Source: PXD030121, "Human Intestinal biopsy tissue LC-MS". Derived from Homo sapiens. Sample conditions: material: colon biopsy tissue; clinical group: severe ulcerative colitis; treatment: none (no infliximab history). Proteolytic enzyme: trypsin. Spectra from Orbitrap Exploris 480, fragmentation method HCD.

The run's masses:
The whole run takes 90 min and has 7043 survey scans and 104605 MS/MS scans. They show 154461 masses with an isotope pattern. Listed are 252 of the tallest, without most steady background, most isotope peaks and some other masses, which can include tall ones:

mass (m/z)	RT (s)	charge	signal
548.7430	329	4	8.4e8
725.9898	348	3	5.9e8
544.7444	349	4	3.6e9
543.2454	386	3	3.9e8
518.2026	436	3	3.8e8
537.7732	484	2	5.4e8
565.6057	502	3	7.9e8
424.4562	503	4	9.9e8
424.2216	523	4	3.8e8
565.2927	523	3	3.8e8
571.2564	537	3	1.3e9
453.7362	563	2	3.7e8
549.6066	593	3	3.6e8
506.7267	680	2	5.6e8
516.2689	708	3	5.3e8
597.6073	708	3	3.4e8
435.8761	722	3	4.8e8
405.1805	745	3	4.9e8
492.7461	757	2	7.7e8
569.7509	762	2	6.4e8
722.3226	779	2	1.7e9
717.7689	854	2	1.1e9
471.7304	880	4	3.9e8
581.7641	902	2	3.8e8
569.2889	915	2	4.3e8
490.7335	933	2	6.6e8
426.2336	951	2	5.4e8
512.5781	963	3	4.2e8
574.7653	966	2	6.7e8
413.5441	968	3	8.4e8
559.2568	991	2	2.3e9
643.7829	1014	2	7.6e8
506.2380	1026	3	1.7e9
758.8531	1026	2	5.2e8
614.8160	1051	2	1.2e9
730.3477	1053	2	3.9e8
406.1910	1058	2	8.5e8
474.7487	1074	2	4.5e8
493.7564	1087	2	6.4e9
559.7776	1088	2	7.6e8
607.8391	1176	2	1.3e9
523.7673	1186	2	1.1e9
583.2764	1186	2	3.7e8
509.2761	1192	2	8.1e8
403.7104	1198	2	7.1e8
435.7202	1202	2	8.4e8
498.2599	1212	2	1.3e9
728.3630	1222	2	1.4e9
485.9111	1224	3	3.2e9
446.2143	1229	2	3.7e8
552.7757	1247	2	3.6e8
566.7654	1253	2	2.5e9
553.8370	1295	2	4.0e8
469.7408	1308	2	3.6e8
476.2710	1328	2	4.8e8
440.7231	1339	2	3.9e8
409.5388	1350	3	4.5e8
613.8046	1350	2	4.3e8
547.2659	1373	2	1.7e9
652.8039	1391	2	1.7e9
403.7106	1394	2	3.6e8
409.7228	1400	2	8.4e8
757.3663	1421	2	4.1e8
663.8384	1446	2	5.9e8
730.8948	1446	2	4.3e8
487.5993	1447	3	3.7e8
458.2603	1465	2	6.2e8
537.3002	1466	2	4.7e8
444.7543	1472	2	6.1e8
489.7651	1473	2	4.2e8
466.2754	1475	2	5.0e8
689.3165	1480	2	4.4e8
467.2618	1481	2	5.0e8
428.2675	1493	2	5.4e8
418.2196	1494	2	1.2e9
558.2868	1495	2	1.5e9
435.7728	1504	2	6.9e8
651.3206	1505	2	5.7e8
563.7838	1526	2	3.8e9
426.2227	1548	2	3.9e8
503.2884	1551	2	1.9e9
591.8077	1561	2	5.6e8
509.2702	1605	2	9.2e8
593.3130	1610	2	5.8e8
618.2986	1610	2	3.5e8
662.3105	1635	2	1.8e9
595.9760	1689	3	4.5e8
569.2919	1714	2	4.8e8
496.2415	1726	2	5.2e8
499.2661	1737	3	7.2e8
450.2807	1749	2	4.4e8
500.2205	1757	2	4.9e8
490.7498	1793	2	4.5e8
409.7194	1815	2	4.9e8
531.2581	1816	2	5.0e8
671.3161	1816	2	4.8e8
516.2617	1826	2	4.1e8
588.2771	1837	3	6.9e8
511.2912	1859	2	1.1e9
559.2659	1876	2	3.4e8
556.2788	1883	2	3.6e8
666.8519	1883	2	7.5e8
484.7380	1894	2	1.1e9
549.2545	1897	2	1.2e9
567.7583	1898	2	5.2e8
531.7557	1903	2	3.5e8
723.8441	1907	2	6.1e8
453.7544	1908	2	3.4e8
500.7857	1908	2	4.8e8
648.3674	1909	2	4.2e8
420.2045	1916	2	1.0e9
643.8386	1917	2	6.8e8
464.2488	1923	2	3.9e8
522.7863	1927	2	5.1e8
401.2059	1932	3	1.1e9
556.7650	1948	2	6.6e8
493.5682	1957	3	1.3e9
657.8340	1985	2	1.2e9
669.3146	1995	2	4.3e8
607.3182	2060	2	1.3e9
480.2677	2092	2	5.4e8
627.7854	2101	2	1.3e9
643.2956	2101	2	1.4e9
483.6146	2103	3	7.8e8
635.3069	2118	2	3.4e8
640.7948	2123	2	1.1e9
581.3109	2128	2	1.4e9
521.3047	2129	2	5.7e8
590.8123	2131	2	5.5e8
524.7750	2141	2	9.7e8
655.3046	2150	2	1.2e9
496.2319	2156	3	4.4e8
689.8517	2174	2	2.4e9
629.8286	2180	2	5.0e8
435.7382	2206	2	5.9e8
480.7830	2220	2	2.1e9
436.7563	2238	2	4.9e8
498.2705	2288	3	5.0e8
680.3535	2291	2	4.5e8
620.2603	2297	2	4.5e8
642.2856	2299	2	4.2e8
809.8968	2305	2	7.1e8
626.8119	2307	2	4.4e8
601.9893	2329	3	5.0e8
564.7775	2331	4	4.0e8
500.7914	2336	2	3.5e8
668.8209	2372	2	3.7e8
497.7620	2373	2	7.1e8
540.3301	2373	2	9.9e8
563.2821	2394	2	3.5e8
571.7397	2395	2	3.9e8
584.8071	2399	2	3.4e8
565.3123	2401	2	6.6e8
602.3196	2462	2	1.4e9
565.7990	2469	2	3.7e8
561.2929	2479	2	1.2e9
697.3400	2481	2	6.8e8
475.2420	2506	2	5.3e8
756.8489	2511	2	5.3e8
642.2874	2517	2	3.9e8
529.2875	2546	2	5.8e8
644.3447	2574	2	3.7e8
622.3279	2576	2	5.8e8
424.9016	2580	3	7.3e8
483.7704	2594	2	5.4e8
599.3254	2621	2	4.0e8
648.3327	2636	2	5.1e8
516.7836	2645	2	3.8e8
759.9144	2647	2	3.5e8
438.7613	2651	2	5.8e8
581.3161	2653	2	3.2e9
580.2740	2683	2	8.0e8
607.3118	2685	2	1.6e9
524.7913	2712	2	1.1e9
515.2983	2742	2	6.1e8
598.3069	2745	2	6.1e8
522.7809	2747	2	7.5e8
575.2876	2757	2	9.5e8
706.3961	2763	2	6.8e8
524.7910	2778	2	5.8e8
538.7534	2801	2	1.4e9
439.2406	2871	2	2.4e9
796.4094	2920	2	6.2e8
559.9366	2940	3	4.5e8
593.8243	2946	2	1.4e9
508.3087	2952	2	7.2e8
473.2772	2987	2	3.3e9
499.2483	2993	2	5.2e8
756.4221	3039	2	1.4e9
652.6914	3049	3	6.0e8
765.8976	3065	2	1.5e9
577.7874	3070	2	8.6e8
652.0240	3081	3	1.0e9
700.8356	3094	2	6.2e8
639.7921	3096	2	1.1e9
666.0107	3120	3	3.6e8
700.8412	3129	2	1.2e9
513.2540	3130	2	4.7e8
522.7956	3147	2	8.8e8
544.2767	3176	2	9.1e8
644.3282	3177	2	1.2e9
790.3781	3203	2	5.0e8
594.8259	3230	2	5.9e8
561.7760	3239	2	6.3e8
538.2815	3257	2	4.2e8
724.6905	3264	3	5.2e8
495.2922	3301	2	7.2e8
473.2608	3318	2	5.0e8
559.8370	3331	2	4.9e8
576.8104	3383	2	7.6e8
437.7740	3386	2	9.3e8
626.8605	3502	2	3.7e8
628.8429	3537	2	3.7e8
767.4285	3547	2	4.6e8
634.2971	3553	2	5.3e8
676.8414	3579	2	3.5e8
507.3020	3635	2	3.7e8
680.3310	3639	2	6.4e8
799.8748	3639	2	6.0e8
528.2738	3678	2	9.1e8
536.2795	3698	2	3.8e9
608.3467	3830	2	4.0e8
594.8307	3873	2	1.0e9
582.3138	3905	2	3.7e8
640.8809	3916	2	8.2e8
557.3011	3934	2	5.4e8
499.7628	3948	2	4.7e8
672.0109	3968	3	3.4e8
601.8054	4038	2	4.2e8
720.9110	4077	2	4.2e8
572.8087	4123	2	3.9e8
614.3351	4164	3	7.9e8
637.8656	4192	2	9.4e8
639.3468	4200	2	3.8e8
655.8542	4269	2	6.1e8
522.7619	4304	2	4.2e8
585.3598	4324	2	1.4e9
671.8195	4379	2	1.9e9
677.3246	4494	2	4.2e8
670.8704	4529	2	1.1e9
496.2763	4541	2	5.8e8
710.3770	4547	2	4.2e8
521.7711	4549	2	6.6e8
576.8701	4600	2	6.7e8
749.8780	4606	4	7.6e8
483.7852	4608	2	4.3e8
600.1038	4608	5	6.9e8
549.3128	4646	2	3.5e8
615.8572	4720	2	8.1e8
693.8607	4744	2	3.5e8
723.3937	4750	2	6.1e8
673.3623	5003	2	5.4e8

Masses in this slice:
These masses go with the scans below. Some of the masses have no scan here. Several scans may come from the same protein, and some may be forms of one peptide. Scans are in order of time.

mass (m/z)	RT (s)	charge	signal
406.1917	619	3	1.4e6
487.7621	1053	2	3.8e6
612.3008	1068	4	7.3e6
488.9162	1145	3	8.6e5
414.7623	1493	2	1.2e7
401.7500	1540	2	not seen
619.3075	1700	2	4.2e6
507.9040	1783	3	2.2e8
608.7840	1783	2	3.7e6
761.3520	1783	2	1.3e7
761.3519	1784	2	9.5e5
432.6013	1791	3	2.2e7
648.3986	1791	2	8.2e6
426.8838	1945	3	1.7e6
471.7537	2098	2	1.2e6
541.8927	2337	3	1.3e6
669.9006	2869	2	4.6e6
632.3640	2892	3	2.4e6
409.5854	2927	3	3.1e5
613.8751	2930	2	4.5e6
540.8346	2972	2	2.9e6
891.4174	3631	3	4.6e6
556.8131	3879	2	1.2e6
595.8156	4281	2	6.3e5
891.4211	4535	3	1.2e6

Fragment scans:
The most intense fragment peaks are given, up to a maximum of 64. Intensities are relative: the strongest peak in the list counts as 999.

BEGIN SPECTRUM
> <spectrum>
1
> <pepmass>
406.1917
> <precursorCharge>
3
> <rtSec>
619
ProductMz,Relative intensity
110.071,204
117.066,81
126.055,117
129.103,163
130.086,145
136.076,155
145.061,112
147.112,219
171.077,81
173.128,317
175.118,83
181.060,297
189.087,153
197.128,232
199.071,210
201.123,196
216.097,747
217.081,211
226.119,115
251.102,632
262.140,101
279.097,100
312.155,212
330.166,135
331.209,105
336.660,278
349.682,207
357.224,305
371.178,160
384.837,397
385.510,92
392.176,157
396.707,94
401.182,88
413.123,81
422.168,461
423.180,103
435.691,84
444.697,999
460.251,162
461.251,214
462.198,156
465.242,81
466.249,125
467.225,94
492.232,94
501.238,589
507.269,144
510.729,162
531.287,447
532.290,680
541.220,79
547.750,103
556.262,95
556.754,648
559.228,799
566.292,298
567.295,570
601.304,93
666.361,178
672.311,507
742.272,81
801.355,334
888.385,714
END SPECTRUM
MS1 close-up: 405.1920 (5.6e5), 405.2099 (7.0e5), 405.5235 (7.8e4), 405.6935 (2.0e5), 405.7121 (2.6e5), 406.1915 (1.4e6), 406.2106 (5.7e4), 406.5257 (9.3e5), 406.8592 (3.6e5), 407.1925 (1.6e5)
Peptide: SQLSELHC[Carbamidomethyl]DK
Est. probability: 99%
From: Hemoglobin subunit delta (HBD, P02042) (or a close relative)
Marked peaks: 110.071 (Imm-H) | 129.103 (y1-H2O) | 130.086 (y1-NH3) | 147.112 (y1) | 173.128 (internal LS-CO) | 189.087 (internal SE-CO) | 199.071 (b2-NH3) | 201.123 (internal LS) | 216.097 (b2) | 217.081 (internal SE) | 262.140 (y2) | 312.155 (b3-NH3) | 330.166 (internal LSE) | 336.660 (y5^2+) | 392.176 (y6-H2O^2+) | 401.182 (y6^2+) | 413.123 (internal HC[Carbamidomethyl]D) | 422.168 (y3) | 435.691 (y7-H2O^2+) | 444.697 (y7^2+) | 467.225 (internal SELH) | 492.232 (y8-H2O^2+) | 501.238 (y8^2+) | 541.220 (y4-H2O) | 556.262 (y9-H2O^2+) | 556.754 (y9-NH3^2+) | 559.228 (y4) | 672.311 (y5) | 801.355 (y6) | 888.385 (y7)

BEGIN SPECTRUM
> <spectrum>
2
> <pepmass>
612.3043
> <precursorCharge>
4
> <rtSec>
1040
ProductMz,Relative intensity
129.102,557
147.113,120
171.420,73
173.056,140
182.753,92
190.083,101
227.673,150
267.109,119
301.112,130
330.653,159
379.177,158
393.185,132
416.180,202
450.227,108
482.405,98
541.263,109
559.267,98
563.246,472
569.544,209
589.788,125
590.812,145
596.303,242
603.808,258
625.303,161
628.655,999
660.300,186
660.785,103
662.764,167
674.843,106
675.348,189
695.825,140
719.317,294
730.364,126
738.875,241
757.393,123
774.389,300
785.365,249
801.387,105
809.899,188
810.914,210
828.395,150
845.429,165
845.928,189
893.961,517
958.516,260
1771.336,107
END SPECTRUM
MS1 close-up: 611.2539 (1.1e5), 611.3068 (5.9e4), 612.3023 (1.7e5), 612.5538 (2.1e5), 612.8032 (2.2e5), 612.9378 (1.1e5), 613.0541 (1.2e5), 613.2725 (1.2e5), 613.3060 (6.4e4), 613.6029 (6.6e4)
Peptide: GDKDFPPAAAQVAHQKPHASMDK
Est. probability: 99%
From: Death-associated protein 1 (DAP, P51397)
Marked peaks: 129.102 (y1-H2O) | 147.113 (y1) | 173.056 (b2) | 330.653 (b6^2+) | 379.177 (b7^2+) | 393.185 (y3) | 416.180 (b4) | 450.227 (y12^3+) | 563.246 (b5) | 589.788 (y10^2+) | 596.303 (y17^3+) | 625.303 (y11^2+) | 628.655 (y18^3+) | 660.300 (b6) | 674.843 (y12^2+) | 730.364 (y13-NH3^2+) | 738.875 (y13^2+) | 774.389 (y14^2+) | 785.365 (y7) | 801.387 (y15-NH3^2+) | 809.899 (y15^2+) | 828.395 (b8) | 845.429 (y16^2+) | 845.928 (y16^2+ 13C) | 893.961 (y17^2+)

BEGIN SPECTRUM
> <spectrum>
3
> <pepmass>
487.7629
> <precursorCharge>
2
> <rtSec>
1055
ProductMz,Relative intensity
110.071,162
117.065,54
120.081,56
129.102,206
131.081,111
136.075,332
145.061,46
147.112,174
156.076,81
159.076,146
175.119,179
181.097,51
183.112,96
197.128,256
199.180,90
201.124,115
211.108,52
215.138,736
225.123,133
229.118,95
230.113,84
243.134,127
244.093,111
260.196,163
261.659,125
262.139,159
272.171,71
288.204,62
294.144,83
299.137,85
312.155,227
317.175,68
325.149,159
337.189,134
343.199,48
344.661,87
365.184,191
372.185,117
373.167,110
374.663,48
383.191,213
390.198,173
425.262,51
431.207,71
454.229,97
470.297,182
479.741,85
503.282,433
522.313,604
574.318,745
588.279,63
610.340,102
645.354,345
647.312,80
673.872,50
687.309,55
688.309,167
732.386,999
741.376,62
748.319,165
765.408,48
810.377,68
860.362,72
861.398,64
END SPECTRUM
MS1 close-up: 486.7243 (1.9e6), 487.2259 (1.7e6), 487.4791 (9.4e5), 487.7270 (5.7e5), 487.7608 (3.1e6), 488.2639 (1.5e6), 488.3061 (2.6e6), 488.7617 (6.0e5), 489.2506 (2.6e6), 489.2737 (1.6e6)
Peptide: ELSAALQDK
Est. probability: 99%
From: Nuclear mitotic apparatus protein 1 (NUMA1, Q14980)
Marked peaks: 129.102 (y1-H2O) | 131.081 (internal SA-CO) | 147.112 (y1) | 159.076 (internal SA) | 183.112 (internal LS-H2O) | 201.124 (internal LS) | 215.138 (a2) | 225.123 (b2-H2O) | 230.113 (internal SAA) | 243.134 (b2) | 244.093 (internal QD) | 262.139 (y2) | 312.155 (b3-H2O) | 343.199 (internal LSAA) | 372.185 (y3-H2O) | 373.167 (y3-NH3) | 383.191 (b4-H2O) | 390.198 (y3) | 454.229 (b5-H2O) | 503.282 (y4) | 574.318 (y5) | 645.354 (y6) | 732.386 (y7)

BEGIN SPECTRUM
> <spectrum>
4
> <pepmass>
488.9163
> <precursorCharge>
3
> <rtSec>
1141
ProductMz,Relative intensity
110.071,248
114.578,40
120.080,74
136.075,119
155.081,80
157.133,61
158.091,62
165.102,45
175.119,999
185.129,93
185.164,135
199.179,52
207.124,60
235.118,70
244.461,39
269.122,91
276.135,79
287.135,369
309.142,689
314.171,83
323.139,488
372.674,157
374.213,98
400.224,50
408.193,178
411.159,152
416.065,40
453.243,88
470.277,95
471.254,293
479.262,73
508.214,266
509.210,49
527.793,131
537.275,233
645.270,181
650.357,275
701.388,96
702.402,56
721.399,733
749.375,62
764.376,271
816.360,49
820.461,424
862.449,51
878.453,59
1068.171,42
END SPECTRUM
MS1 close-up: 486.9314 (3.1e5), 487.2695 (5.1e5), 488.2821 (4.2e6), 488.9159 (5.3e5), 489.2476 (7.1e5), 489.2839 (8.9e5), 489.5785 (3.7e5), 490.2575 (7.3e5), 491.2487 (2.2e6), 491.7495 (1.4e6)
Peptide: QAD[Dehydrated]NPHVALYQAR
Est. probability: 85%
From: Hypoxia up-regulated protein 1 (HYOU1, Q9Y4L1)
Marked peaks: 110.071 (Imm-H) | 136.075 (Imm-Y) | 157.133 (internal AL-CO) | 158.091 (y1-NH3) | 175.119 (y1) | 185.129 (internal AL) | 207.124 (internal PH-CO) | 235.118 (internal PH) | 269.122 (a3) | 323.139 (b6^2+) | 372.674 (b7^2+) | 374.213 (y3) | 408.193 (b8^2+) | 411.159 (b4) | 479.262 (y8^2+) | 508.214 (b5) | 527.793 (y9^2+) | 537.275 (y4) | 645.270 (b6) | 650.357 (y5) | 721.399 (y6) | 820.461 (y7)

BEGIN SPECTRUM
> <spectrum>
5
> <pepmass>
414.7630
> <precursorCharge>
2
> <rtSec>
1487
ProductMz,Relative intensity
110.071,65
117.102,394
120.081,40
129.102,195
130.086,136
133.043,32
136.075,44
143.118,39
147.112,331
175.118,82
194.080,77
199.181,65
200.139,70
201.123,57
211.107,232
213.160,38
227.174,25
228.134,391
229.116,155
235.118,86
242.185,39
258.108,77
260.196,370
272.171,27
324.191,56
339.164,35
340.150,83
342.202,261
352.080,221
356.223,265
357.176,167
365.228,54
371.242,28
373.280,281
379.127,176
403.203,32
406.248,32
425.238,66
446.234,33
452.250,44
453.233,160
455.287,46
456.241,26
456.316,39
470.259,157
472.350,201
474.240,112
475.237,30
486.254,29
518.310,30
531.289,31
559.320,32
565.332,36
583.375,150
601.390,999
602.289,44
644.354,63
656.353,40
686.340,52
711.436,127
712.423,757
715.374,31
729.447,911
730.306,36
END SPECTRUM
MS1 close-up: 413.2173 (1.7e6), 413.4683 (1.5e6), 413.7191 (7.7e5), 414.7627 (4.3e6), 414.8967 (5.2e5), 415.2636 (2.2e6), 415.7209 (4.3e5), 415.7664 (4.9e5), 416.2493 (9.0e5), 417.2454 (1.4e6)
Peptide: VQEVLLK
Est. probability: 99%
From: Hypoxia up-regulated protein 1 (HYOU1, Q9Y4L1)
Marked peaks: 129.102 (y1-H2O) | 130.086 (y1-NH3) | 147.112 (y1) | 199.181 (internal LL-CO) | 200.139 (a2) | 201.123 (internal EV-CO) | 211.107 (b2-NH3) | 213.160 (internal VL) | 227.174 (internal LL) | 228.134 (b2) | 229.116 (internal EV) | 242.185 (y2-H2O) | 258.108 (internal QE) | 260.196 (y2) | 324.191 (internal EVL-H2O) | 339.164 (b3-H2O) | 340.150 (b3-NH3) | 342.202 (internal EVL) | 356.223 (y6-H2O^2+) | 357.176 (b3) | 365.228 (y6^2+) | 373.280 (y3) | 406.248 (parent-NH3^2+) | 455.287 (internal EVLL) | 456.241 (b4) | 470.259 (internal QEVL) | 472.350 (y4) | 583.375 (y5-H2O) | 601.390 (y5) | 711.436 (y6-H2O) | 712.423 (y6-NH3) | 729.447 (y6)

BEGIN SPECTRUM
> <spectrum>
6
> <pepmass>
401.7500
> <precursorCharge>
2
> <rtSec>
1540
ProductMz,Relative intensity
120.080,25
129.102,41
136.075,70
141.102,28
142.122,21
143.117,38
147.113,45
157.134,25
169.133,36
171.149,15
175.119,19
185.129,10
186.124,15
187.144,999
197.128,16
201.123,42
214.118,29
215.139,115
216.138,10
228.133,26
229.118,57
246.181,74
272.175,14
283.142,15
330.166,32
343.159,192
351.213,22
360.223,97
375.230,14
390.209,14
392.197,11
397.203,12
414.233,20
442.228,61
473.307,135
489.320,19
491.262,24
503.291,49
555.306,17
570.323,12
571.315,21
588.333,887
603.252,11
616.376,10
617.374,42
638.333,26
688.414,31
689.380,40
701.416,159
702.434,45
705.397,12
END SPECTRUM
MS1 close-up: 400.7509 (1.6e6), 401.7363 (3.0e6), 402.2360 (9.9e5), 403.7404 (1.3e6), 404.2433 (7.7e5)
Peptide: none found

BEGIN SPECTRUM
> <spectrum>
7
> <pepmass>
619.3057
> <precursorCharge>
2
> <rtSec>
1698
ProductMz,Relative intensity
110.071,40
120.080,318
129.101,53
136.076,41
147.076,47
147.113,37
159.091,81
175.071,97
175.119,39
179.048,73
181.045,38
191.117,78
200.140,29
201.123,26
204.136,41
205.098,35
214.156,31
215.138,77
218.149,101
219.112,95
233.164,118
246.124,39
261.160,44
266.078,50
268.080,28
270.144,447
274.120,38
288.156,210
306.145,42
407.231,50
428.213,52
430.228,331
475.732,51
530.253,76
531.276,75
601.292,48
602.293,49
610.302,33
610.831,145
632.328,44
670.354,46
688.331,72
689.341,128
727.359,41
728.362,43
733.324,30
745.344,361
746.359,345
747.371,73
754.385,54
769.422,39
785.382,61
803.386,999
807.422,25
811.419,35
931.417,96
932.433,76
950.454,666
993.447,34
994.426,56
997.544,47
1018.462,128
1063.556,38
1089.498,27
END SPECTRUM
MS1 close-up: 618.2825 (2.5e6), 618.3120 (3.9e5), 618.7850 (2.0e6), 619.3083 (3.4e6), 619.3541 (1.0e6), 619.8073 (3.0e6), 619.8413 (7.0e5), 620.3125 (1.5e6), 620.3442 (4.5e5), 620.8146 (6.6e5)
Peptide: SSLFGGGTTPDAK
Est. probability: 99%
From: Hypoxia up-regulated protein 1 (HYOU1, Q9Y4L1)
Marked peaks: 120.080 (Imm-F) | 129.101 (y1-H2O) | 147.076 (a2) | 147.113 (y1) | 175.071 (b2) | 200.140 (y2-H2O) | 201.123 (y2-NH3) | 205.098 (internal FG) | 218.149 (y2) | 233.164 (internal LF-CO) | 261.160 (internal LF) | 270.144 (b3-H2O) | 288.156 (b3) | 430.228 (y4) | 475.732 (y10^2+) | 531.276 (y5) | 610.302 (parent-H2O^2+) | 632.328 (y6) | 689.341 (y7) | 728.362 (y8-H2O) | 746.359 (y8) | 785.382 (y9-H2O) | 803.386 (y9) | 932.433 (y10-H2O) | 950.454 (y10)

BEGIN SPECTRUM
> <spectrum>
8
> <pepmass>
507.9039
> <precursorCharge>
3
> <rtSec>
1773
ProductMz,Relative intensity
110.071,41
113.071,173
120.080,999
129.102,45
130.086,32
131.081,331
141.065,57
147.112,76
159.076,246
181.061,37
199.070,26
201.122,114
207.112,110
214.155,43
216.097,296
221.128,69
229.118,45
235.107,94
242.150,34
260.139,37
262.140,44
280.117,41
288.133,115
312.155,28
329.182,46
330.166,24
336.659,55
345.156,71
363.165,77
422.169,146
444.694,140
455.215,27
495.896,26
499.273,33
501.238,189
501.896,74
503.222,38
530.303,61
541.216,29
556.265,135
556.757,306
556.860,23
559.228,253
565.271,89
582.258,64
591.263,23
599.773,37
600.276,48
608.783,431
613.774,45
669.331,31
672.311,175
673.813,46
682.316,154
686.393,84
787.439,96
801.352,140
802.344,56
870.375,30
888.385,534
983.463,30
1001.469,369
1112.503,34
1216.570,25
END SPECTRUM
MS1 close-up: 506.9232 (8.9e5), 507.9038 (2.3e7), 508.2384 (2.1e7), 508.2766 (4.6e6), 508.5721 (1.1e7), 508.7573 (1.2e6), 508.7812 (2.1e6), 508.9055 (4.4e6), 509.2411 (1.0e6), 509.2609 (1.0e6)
Compared with scan 1, the neutral mass is about 305.14 Da heavier. Recurring here: that scan's y3, y4, y5, y5^2+, y6, y7, y7^2+ and y8^2+.
Peptide: GTFSQLSELHC[Carbamidomethyl]DK
Est. probability: 99%
From: Hemoglobin subunit delta (HBD, P02042) (or a close relative)
Marked peaks: 110.071 (Imm-H) | 120.080 (Imm-F) | 129.102 (y1-H2O) | 130.086 (y1-NH3) | 131.081 (a2) | 141.065 (b2-H2O) | 147.112 (y1) | 159.076 (b2) | 201.122 (internal LS) | 207.112 (internal FS-CO) | 214.155 (internal QL-CO) | 216.097 (internal SQ) | 235.107 (internal FS) | 242.150 (internal QL) | 262.140 (y2) | 280.117 (y4^2+) | 288.133 (b3-H2O) | 329.182 (internal SQL) | 336.659 (y5^2+) | 345.156 (internal FSQ-H2O) | 363.165 (internal FSQ) | 422.169 (y3) | 444.694 (y7^2+) | 455.215 (y11^3+) | 501.238 (y8^2+) | 501.896 (parent-H2O^3+) | 503.222 (b5-H2O) | 541.216 (y4-H2O) | 556.265 (y9-H2O^2+) | 556.757 (y9-NH3^2+) | 559.228 (y4) | 565.271 (y9^2+) | 599.773 (y10-H2O^2+) | 600.276 (y10-NH3^2+) | 608.783 (y10^2+) | 672.311 (y5) | 682.316 (y11^2+) | 801.352 (y6) | 870.375 (y7-H2O) | 888.385 (y7) | 983.463 (y8-H2O) | 1001.469 (y8) | 1112.503 (y9-NH3)
Likely interfering peptide: DLTGVQNLR, 2+, precursor 508.28. Ions: 229.118 (b2) | 330.166 (b3) | 530.303 (y4) | 686.393 (y6) | 787.439 (y7)

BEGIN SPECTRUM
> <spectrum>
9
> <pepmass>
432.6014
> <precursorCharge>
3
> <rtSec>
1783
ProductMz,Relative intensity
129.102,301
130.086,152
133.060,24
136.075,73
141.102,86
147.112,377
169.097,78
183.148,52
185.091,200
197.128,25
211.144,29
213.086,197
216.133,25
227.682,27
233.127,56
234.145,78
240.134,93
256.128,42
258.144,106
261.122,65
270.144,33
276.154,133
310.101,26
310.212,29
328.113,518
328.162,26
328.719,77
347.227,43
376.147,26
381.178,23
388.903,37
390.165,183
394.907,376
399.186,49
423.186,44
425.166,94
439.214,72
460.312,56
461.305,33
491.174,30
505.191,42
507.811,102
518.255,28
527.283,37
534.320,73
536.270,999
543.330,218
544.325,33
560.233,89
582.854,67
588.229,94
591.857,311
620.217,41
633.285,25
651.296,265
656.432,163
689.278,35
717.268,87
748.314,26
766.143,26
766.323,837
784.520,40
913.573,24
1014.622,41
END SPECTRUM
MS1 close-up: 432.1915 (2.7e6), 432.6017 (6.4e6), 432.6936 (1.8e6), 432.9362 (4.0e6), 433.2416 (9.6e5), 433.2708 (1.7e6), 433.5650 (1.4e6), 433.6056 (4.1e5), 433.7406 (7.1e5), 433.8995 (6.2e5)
Peptide: LPATEKPVLLSK
Est. probability: 99%
From: Hypoxia up-regulated protein 1 (HYOU1, Q9Y4L1)
Marked peaks: 129.102 (y1-H2O) | 130.086 (y1-NH3) | 147.112 (y1) | 183.148 (a2) | 211.144 (b2) | 216.133 (y2-H2O) | 234.145 (y2) | 270.144 (internal PAT) | 310.212 (internal PVL) | 328.719 (y6^2+) | 347.227 (y3) | 394.907 (y11^3+) | 399.186 (internal PATE) | 460.312 (y4) | 507.811 (y9^2+) | 527.283 (internal PATEK) | 534.320 (y10-H2O^2+) | 543.330 (y10^2+) | 582.854 (y11-H2O^2+) | 591.857 (y11^2+) | 656.432 (y6) | 784.520 (y7) | 913.573 (y8) | 1014.622 (y9)

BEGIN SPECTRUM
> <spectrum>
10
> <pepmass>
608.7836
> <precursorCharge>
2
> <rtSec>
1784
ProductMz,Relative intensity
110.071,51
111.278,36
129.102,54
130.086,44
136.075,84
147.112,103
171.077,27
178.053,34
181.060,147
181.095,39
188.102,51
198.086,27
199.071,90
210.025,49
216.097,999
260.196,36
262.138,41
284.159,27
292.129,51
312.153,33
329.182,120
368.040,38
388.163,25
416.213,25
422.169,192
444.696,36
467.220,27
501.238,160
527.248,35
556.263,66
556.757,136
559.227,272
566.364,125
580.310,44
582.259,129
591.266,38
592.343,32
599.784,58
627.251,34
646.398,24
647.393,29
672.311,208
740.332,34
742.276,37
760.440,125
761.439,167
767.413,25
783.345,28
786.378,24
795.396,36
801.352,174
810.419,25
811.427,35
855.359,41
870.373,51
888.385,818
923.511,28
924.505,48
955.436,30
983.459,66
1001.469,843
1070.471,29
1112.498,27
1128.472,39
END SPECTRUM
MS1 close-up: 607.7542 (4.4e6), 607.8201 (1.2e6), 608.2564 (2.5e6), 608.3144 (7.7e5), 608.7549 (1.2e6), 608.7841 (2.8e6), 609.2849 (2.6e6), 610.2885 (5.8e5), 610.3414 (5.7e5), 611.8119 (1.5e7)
Same neutral mass as scan 1, in a different charge state, but 19 min later. Recurring here: scan 1's y2, y3, y4, y5, y6, y7, y7^2+ and y8^2+.
Peptide: SQLSELHC[Carbamidomethyl]DK
Est. probability: 99%
From: Hemoglobin subunit delta (HBD, P02042) (or a close relative)
Marked peaks: 110.071 (Imm-H) | 129.102 (y1-H2O) | 130.086 (y1-NH3) | 147.112 (y1) | 188.102 (a2) | 198.086 (b2-H2O) | 199.071 (b2-NH3) | 216.097 (b2) | 262.138 (y2) | 312.153 (b3-NH3) | 329.182 (b3) | 416.213 (b4) | 422.169 (y3) | 444.696 (y7^2+) | 467.220 (internal SELH) | 501.238 (y8^2+) | 527.248 (b5-H2O) | 556.263 (y9-H2O^2+) | 556.757 (y9-NH3^2+) | 559.227 (y4) | 599.784 (parent-H2O^2+) | 672.311 (y5) | 783.345 (y6-H2O) | 795.396 (b7) | 801.352 (y6) | 870.373 (y7-H2O) | 888.385 (y7) | 983.459 (y8-H2O) | 1001.469 (y8) | 1112.498 (y9-NH3)

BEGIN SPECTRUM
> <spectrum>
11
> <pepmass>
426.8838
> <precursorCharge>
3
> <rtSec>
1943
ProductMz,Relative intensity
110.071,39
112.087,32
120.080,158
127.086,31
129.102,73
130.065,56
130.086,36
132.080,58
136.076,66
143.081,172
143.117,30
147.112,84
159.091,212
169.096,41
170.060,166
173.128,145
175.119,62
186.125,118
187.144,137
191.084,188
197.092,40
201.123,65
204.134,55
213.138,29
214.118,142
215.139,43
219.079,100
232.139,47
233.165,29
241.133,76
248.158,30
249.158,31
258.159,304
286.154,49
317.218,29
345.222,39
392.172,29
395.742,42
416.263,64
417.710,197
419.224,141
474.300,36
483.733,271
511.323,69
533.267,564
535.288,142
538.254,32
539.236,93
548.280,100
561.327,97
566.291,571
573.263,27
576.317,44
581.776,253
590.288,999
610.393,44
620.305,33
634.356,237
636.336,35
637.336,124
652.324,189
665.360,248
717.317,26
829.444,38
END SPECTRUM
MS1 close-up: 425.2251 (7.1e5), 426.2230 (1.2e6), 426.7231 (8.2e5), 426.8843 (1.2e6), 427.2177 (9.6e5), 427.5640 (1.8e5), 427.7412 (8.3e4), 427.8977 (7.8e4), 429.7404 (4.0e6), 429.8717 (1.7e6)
Peptide: VNVDAVGGEALGR with a sodium ion in place of a proton (+21.982 Da); the site is not settled
Est. probability: 90%
From: Hemoglobin subunit delta (HBD, P02042) (or a close relative)
Marked peaks: 112.087 (Imm-R-NH3) | 175.119 (y1) | 186.125 (a2) | 197.092 (b2-NH3) | 214.118 (b2) | 232.139 (y2) | 345.222 (y3) | 416.263 (y4) | 483.733 (y10^2+) | 533.267 (y11^2+) | 581.776 (y12-NH3^2+) | 590.288 (y12^2+) | 620.305 (b6) | 717.317 (b8-NH3) | 829.444 (y9)

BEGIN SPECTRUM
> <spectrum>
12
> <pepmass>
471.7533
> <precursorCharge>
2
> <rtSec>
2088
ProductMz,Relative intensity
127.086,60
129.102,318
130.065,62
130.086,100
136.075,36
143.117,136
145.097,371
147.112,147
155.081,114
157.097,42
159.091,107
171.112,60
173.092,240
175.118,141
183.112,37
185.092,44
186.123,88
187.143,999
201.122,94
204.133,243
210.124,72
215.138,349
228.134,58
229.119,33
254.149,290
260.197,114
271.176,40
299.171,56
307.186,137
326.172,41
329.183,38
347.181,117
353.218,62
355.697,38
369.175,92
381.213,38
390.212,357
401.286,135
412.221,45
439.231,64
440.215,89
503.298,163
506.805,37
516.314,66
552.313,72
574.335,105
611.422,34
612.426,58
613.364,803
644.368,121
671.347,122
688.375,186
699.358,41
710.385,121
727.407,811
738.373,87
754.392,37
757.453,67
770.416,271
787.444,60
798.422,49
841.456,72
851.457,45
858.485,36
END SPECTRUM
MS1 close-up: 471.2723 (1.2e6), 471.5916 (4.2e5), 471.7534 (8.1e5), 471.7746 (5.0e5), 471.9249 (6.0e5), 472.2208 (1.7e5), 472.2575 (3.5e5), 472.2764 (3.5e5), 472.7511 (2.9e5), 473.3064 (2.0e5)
Peptide: no peptide assigned

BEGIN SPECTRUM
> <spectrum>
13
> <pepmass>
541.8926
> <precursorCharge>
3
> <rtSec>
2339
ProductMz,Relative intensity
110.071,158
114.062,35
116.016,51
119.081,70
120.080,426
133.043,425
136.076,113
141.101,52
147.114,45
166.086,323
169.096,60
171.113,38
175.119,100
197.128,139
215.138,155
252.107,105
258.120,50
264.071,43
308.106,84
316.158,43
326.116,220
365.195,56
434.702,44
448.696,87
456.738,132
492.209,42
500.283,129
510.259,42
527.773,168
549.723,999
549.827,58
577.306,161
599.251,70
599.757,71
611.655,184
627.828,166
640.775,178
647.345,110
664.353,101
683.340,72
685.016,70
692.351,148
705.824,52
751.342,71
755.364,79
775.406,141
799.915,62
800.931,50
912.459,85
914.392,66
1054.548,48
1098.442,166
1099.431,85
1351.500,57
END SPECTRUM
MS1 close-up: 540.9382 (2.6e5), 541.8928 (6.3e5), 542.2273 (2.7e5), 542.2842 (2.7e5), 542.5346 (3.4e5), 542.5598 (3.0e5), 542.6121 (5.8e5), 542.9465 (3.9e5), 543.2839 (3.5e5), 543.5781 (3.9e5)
Peptide: NHIHSC[Carbamidomethyl]FSDVTC[Carbamidomethyl]F
Est. probability: 99%
From: Atlastin-3 (ATL3, Q6DD88)
Marked peaks: 110.071 (Imm-H) | 120.080 (Imm-F) | 133.043 (Imm-C(cam)) | 166.086 (y1) | 252.107 (b2) | 308.106 (y2-H2O) | 326.116 (y2) | 365.195 (b3) | 448.696 (b7^2+) | 492.209 (b8^2+) | 549.723 (b9^2+) | 599.251 (b10^2+) | 599.757 (b10^2+ 13C) | 640.775 (b11-H2O^2+) | 1098.442 (b9)

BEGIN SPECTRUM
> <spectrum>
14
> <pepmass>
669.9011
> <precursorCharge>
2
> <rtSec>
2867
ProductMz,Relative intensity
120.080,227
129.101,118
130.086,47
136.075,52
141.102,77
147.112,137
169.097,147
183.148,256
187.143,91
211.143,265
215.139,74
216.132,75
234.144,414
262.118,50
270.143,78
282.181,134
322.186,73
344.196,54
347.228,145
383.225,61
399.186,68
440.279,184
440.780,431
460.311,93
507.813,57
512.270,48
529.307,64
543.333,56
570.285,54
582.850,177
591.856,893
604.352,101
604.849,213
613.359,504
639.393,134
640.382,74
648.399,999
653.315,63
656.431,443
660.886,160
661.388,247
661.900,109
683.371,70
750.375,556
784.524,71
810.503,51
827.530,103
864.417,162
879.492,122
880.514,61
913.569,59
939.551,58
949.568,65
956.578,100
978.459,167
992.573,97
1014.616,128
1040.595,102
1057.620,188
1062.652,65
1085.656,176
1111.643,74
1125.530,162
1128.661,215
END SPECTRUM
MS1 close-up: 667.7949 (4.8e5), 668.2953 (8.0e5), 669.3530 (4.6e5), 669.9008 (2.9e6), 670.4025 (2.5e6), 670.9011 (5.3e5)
Against scan 9, the neutral mass is about 43.01 Da heavier. Recurring here: that scan's b2, y1, y2, y3, y4 and y6. Shifted by that mass, divided by the ion's charge: that scan's y7 to 827.530, y8 to 956.578, y9 to 1057.620, y11^2+ to 613.359.
Peptide: LPATEK[Carbamyl]PVLLSK
Est. probability: 90%
From: Hypoxia up-regulated protein 1 (HYOU1, Q9Y4L1)
Marked peaks: 129.101 (y1-H2O) | 130.086 (y1-NH3) | 141.102 (internal PA-CO) | 147.112 (y1) | 169.097 (internal PA) | 183.148 (a2) | 211.143 (b2) | 216.132 (y2-H2O) | 234.144 (y2) | 270.143 (internal PAT) | 282.181 (b3) | 347.228 (y3) | 383.225 (b4) | 399.186 (internal PATE) | 460.311 (y4) | 512.270 (b5) | 570.285 (internal PATEK[Carbamyl]) | 604.352 (y11-H2O^2+) | 604.849 (y11-NH3^2+) | 613.359 (y11^2+) | 656.431 (y6) | 661.388 (parent-NH3^2+) | 683.371 (b6) | 810.503 (y7-NH3) | 827.530 (y7) | 879.492 (b8) | 939.551 (y8-NH3) | 956.578 (y8) | 992.573 (b9) | 1040.595 (y9-NH3) | 1057.620 (y9) | 1128.661 (y10)

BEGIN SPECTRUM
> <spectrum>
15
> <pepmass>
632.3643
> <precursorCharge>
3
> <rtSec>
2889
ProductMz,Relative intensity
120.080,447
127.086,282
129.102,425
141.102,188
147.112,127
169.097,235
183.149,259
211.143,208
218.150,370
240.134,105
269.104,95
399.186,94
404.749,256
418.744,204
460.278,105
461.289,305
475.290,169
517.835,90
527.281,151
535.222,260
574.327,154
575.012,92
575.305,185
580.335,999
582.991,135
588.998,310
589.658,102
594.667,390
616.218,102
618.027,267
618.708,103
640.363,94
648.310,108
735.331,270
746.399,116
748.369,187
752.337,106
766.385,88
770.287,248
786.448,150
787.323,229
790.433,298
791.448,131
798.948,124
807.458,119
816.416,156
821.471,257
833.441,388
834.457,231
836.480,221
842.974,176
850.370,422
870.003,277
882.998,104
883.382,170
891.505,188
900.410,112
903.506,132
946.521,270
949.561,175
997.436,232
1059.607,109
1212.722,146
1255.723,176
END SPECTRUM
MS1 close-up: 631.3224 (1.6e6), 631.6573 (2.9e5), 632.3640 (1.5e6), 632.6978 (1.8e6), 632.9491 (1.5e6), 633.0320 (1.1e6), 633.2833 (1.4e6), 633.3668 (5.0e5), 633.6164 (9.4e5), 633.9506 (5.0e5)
Against scan 14, the neutral mass is about 556.28 Da heavier. The peaks in common include that scan's b2 and y1. Moved by the same mass, divided by the ion's charge: that scan's y11^2+ to 891.505 (y16^2+ here).
Peptide: LPATEKPVLLSK[Carbamyl]DIEAK
Est. probability: 90%
From: Hypoxia up-regulated protein 1 (HYOU1, Q9Y4L1)
Marked peaks: 129.102 (y1-H2O) | 147.112 (y1) | 183.149 (a2) | 211.143 (b2) | 218.150 (y2) | 399.186 (internal PATE) | 418.744 (b8^2+) | 460.278 (y4) | 475.290 (b9^2+) | 527.281 (internal PATEK) | 575.305 (y5) | 594.667 (y16^3+) | 640.363 (b6) | 746.399 (y6) | 798.948 (y14-NH3^2+) | 807.458 (y14^2+) | 816.416 (y7-NH3) | 833.441 (y7) | 834.457 (y15-NH3^2+) | 836.480 (b8) | 842.974 (y15^2+) | 882.998 (y16-NH3^2+) | 891.505 (y16^2+) | 946.521 (y8) | 949.561 (b9) | 1059.607 (y9) | 1255.723 (y11)

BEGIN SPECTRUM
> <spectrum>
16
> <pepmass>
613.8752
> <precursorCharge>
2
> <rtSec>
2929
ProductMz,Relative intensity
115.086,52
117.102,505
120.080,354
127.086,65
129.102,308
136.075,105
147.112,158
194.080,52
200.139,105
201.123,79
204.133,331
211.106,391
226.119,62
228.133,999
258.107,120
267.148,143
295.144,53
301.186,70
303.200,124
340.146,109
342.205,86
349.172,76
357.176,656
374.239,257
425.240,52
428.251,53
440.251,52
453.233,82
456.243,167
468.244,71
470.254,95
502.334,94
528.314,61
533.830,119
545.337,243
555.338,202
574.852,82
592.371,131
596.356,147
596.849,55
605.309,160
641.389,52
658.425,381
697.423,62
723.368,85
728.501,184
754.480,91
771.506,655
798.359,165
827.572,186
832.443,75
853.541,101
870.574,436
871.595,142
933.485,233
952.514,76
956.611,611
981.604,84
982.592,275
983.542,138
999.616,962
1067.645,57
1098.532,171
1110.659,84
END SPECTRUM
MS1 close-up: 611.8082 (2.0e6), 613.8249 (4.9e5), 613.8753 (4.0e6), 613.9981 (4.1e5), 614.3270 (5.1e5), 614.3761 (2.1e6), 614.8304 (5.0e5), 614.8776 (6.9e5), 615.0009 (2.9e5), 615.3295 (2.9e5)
Relative to scan 5, this peptide measures about 398.22 Da heavier. The peaks in common include that scan's b2, b3, b4 and y1. Moved by the same mass: that scan's y2 to 658.425 (y6 here), y3 to 771.506 (y7 here), y4 to 870.574 (y8 here), y5 to 999.616 (y9 here).
Peptide: VQEVLLK[Carbamyl]AVGK
Est. probability: 90%
From: Hypoxia up-regulated protein 1 (HYOU1, Q9Y4L1)
Marked peaks: 129.102 (y1-H2O) | 147.112 (y1) | 200.139 (a2) | 204.133 (y2) | 211.106 (b2-NH3) | 228.133 (b2) | 258.107 (internal QE) | 303.200 (y3) | 340.146 (b3-NH3) | 357.176 (b3) | 374.239 (y4) | 428.251 (a4) | 456.243 (b4) | 528.314 (y5-NH3) | 545.337 (y5) | 555.338 (y10-H2O^2+) | 641.389 (y6-NH3) | 658.425 (y6) | 754.480 (y7-NH3) | 771.506 (y7) | 853.541 (y8-NH3) | 870.574 (y8) | 981.604 (y9-H2O) | 982.592 (y9-NH3) | 999.616 (y9)

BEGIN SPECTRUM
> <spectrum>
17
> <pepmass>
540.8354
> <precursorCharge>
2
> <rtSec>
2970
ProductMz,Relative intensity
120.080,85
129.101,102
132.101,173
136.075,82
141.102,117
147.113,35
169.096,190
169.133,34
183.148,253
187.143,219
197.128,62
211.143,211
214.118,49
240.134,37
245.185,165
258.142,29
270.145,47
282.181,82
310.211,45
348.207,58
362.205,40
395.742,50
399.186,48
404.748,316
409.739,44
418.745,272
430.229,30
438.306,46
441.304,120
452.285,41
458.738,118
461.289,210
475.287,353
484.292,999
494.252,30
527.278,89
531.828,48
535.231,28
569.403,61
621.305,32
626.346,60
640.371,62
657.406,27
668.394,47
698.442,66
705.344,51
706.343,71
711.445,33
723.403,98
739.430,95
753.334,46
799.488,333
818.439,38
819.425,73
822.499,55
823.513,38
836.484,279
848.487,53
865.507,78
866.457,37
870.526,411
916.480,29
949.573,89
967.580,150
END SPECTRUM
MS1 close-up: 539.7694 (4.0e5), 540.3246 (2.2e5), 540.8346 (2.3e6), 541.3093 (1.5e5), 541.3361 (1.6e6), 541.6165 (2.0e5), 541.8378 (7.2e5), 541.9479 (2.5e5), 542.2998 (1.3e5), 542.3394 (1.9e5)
Relative to scan 9, the neutral mass is about 215.13 Da lighter. Recurring here: that scan's b2. Moved by the same mass: that scan's y3 to 132.101 (y1 here), y4 to 245.185 (y2 here), y6 to 441.304 (y4 here), y7 to 569.403 (y5 here), y8 to 698.442 (y6 here).
Peptide: LPATEKPVLL
Est. probability: 99%
From: Hypoxia up-regulated protein 1 (HYOU1, Q9Y4L1)
Marked peaks: 132.101 (y1) | 141.102 (internal PA-CO) | 169.096 (internal PA) | 169.133 (internal PV-CO) | 183.148 (a2) | 197.128 (internal PV) | 211.143 (b2) | 240.134 (internal EK-H2O) | 245.185 (y2) | 258.142 (internal EK) | 270.145 (internal PAT) | 282.181 (b3) | 310.211 (internal PVL) | 399.186 (internal PATE) | 409.739 (b8-H2O^2+) | 418.745 (b8^2+) | 430.229 (internal ATEK) | 438.306 (internal KPVL) | 441.304 (y4) | 475.287 (b9^2+) | 484.292 (y9^2+) | 527.278 (internal PATEK) | 531.828 (parent-H2O^2+) | 569.403 (y5) | 640.371 (b6) | 698.442 (y6) | 799.488 (y7) | 836.484 (b8) | 870.526 (y8) | 949.573 (b9) | 967.580 (y9)

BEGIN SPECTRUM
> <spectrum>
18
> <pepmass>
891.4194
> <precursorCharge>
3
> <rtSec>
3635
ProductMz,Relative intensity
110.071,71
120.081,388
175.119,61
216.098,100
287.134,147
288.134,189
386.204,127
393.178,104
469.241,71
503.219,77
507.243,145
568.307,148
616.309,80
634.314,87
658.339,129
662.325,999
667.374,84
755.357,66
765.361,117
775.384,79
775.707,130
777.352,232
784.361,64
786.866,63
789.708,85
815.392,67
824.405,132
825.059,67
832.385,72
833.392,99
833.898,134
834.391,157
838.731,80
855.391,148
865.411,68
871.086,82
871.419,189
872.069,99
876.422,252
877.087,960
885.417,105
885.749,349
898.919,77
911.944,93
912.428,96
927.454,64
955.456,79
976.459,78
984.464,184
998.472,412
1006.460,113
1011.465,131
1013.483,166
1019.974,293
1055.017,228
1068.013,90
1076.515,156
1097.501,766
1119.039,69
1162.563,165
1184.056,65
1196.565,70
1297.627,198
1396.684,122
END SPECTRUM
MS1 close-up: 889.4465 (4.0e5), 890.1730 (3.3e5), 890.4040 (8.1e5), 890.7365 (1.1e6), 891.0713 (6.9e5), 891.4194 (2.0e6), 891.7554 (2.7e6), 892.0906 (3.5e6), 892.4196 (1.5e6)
Against scan 8, this peptide measures about 1150.55 Da heavier. Shifted by that mass, divided by the ion's charge: scan 8's y4^2+ to 855.391 (y13^2+ here), y5^2+ to 911.944 (y14^2+ here), y7^2+ to 1019.974 (y16^2+ here), y8^2+ to 1076.515 (y17^2+ here), y10^2+ to 1184.056 (y19^2+ here).
Peptide: GTFSQLSELHC[Carbamidomethyl]DK[Carbamyl]LHVDPENFR
Est. probability: 80%
From: Hemoglobin subunit delta (HBD, P02042) (or a close relative), if the peptide is right
Marked peaks: 110.071 (Imm-H) | 120.081 (Imm-F) | 175.119 (y1) | 216.098 (internal SQ) | 287.134 (internal DK[Carbamyl]) | 288.134 (b3-H2O) | 393.178 (b4) | 503.219 (b5-H2O) | 507.243 (y8^2+) | 616.309 (b6-H2O) | 634.314 (b6) | 662.325 (y5) | 777.352 (y6) | 786.866 (y12^2+) | 789.708 (y19^3+) | 832.385 (b8-H2O) | 838.731 (y20^3+) | 855.391 (y13^2+) | 876.422 (y7) | 885.417 (parent-H2O^3+) | 885.749 (parent-NH3^3+) | 898.919 (b15^2+) | 911.944 (y14^2+) | 976.459 (y15^2+) | 1011.465 (y16-NH3^2+) | 1013.483 (y8) | 1019.974 (y16^2+) | 1068.013 (y17-NH3^2+) | 1076.515 (y17^2+) | 1184.056 (y19^2+)

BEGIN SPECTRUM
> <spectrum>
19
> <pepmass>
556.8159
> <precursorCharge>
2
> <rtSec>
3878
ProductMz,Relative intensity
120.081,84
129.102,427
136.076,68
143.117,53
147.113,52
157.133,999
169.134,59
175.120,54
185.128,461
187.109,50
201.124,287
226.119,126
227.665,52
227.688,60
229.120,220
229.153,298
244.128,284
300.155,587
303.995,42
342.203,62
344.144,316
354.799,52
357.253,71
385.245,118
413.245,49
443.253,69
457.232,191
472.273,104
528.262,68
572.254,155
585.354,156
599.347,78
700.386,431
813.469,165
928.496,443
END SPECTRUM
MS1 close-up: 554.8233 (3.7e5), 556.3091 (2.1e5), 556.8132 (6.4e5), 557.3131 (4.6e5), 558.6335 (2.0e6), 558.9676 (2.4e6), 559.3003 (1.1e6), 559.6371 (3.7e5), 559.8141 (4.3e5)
Peptide: ALDIDLDKPL
Est. probability: 90%
From: AP-3 complex subunit delta-1 (AP3D1, O14617)
Marked peaks: 157.133 (a2) | 185.128 (b2) | 229.153 (y2) | 244.128 (internal DK) | 300.155 (b3) | 342.203 (internal LDI) | 344.144 (internal DID) | 357.253 (y3) | 385.245 (a4) | 413.245 (b4) | 472.273 (y4) | 528.262 (b5) | 585.354 (y5) | 700.386 (y6) | 813.469 (y7) | 928.496 (y8)

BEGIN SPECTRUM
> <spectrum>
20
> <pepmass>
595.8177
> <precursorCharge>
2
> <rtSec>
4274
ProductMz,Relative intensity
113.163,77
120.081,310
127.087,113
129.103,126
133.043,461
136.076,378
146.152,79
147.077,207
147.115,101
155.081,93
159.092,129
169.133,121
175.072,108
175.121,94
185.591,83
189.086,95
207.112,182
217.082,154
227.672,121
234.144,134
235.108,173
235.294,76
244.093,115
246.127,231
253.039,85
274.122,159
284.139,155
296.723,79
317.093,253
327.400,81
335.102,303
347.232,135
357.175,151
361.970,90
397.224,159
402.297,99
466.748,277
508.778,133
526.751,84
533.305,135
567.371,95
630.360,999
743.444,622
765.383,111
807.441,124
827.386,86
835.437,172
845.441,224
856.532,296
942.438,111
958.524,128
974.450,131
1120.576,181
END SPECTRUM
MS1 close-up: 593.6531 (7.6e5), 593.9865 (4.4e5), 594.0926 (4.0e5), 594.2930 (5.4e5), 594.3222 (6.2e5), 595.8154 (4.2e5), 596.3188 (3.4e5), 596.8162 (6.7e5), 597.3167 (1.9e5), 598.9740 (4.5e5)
Peptide: SSC[Carbamidomethyl]ILPWLSK
Est. probability: 99%
From: E3 ubiquitin-protein ligase RNF181 (RNF181, Q9P0P0)
Marked peaks: 129.103 (y1-H2O) | 133.043 (Imm-C(cam)) | 147.077 (a2) | 147.115 (y1) | 159.092 (Imm-W) | 175.072 (b2) | 234.144 (y2) | 317.093 (b3-H2O) | 335.102 (b3) | 347.232 (y3) | 397.224 (internal LPW) | 508.778 (y8^2+) | 533.305 (y4) | 630.360 (y5) | 743.444 (y6) | 856.532 (y7)

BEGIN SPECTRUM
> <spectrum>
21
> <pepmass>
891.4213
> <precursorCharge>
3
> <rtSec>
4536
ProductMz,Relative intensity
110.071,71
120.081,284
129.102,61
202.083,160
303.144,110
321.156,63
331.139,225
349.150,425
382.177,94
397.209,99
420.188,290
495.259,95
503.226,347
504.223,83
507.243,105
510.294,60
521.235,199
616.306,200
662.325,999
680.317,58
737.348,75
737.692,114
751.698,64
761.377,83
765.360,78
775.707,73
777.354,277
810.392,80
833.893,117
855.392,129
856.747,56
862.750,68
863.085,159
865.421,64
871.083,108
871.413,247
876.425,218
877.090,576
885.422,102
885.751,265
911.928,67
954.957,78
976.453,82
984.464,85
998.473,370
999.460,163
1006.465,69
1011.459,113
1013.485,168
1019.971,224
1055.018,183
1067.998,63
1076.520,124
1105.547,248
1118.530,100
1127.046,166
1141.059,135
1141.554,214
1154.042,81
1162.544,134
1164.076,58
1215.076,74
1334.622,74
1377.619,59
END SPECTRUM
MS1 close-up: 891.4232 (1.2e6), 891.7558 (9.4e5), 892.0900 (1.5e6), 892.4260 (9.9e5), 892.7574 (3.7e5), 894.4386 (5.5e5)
Peptide: [Carbamyl]-GTFSQLSELHC[Carbamidomethyl]DKLHVDPENFR
Est. probability: 80%
From: Hemoglobin subunit delta (HBD, P02042) (or a close relative), if the peptide is right
Marked peaks: 110.071 (Imm-H) | 120.081 (Imm-F) | 202.083 (b2) | 321.156 (a3) | 331.139 (b3-H2O) | 349.150 (b3) | 507.243 (y8^2+) | 662.325 (y5) | 765.360 (y12^2+) | 777.354 (y6) | 833.893 (y13^2+) | 876.425 (y7) | 885.422 (parent-H2O^3+) | 885.751 (parent-NH3^3+) | 954.957 (y15^2+) | 998.473 (y16^2+) | 1013.485 (y8) | 1055.018 (y17^2+) | 1154.042 (y19-NH3^2+) | 1162.544 (y19^2+)

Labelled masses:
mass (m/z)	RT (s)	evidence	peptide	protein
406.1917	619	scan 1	SQLSELHC[Carbamidomethyl]DK	HBD (or a close relative)
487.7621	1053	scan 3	ELSAALQDK	NUMA1
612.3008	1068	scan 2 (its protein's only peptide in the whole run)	GDKDFPPAAAQVAHQKPHASMDK	DAP (rests on one peptide)
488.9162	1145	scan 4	QAD[Dehydrated]NPHVALYQAR	HYOU1
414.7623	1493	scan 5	VQEVLLK	HYOU1
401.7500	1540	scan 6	unlabelled	-
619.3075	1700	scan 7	SSLFGGGTTPDAK	HYOU1
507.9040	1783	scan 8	GTFSQLSELHC[Carbamidomethyl]DK	HBD (or a close relative)
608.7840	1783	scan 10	SQLSELHC[Carbamidomethyl]DK	HBD (or a close relative)
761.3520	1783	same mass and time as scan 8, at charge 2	GTFSQLSELHC[Carbamidomethyl]DK	HBD (or a close relative)
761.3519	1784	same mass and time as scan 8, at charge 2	GTFSQLSELHC[Carbamidomethyl]DK	HBD (or a close relative)
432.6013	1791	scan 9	LPATEKPVLLSK	HYOU1
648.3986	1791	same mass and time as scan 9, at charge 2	LPATEKPVLLSK	HYOU1
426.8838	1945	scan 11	VNVDAVGGEALGR with a sodium ion in place of a proton (+21.982 Da) (unlocalised)	HBD (or a close relative)
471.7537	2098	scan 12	unlabelled	-
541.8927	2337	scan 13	NHIHSC[Carbamidomethyl]FSDVTC[Carbamidomethyl]F	ATL3
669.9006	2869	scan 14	LPATEK[Carbamyl]PVLLSK	HYOU1
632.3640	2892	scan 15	LPATEKPVLLSK[Carbamyl]DIEAK	HYOU1
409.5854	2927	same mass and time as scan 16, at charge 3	VQEVLLK[Carbamyl]AVGK	HYOU1
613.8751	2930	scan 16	VQEVLLK[Carbamyl]AVGK	HYOU1
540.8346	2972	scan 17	LPATEKPVLL	HYOU1
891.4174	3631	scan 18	GTFSQLSELHC[Carbamidomethyl]DK[Carbamyl]LHVDPENFR (uncertain)	HBD (or a close relative), if the peptide is right
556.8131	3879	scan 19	ALDIDLDKPL	AP3D1
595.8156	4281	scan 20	SSC[Carbamidomethyl]ILPWLSK	RNF181
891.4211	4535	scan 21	[Carbamyl]-GTFSQLSELHC[Carbamidomethyl]DKLHVDPENFR (uncertain)	HBD (or a close relative), if the peptide is right

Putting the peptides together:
- Scans 1, 8, 10 and 11: 3 peptides of Hemoglobin subunit delta (HBD, P02042). These scans cover residues 19-31 and 84-96 of its 147 residues. Scans 18 and 21 may belong here too.
- Scans 4, 5, 7, 9, 14, 15, 16 and 17: 7 peptides of Hypoxia up-regulated protein 1 (HYOU1, Q9Y4L1). These scans cover residues 107-119, 392-402, 582-594 and 878-894 of its 999 residues.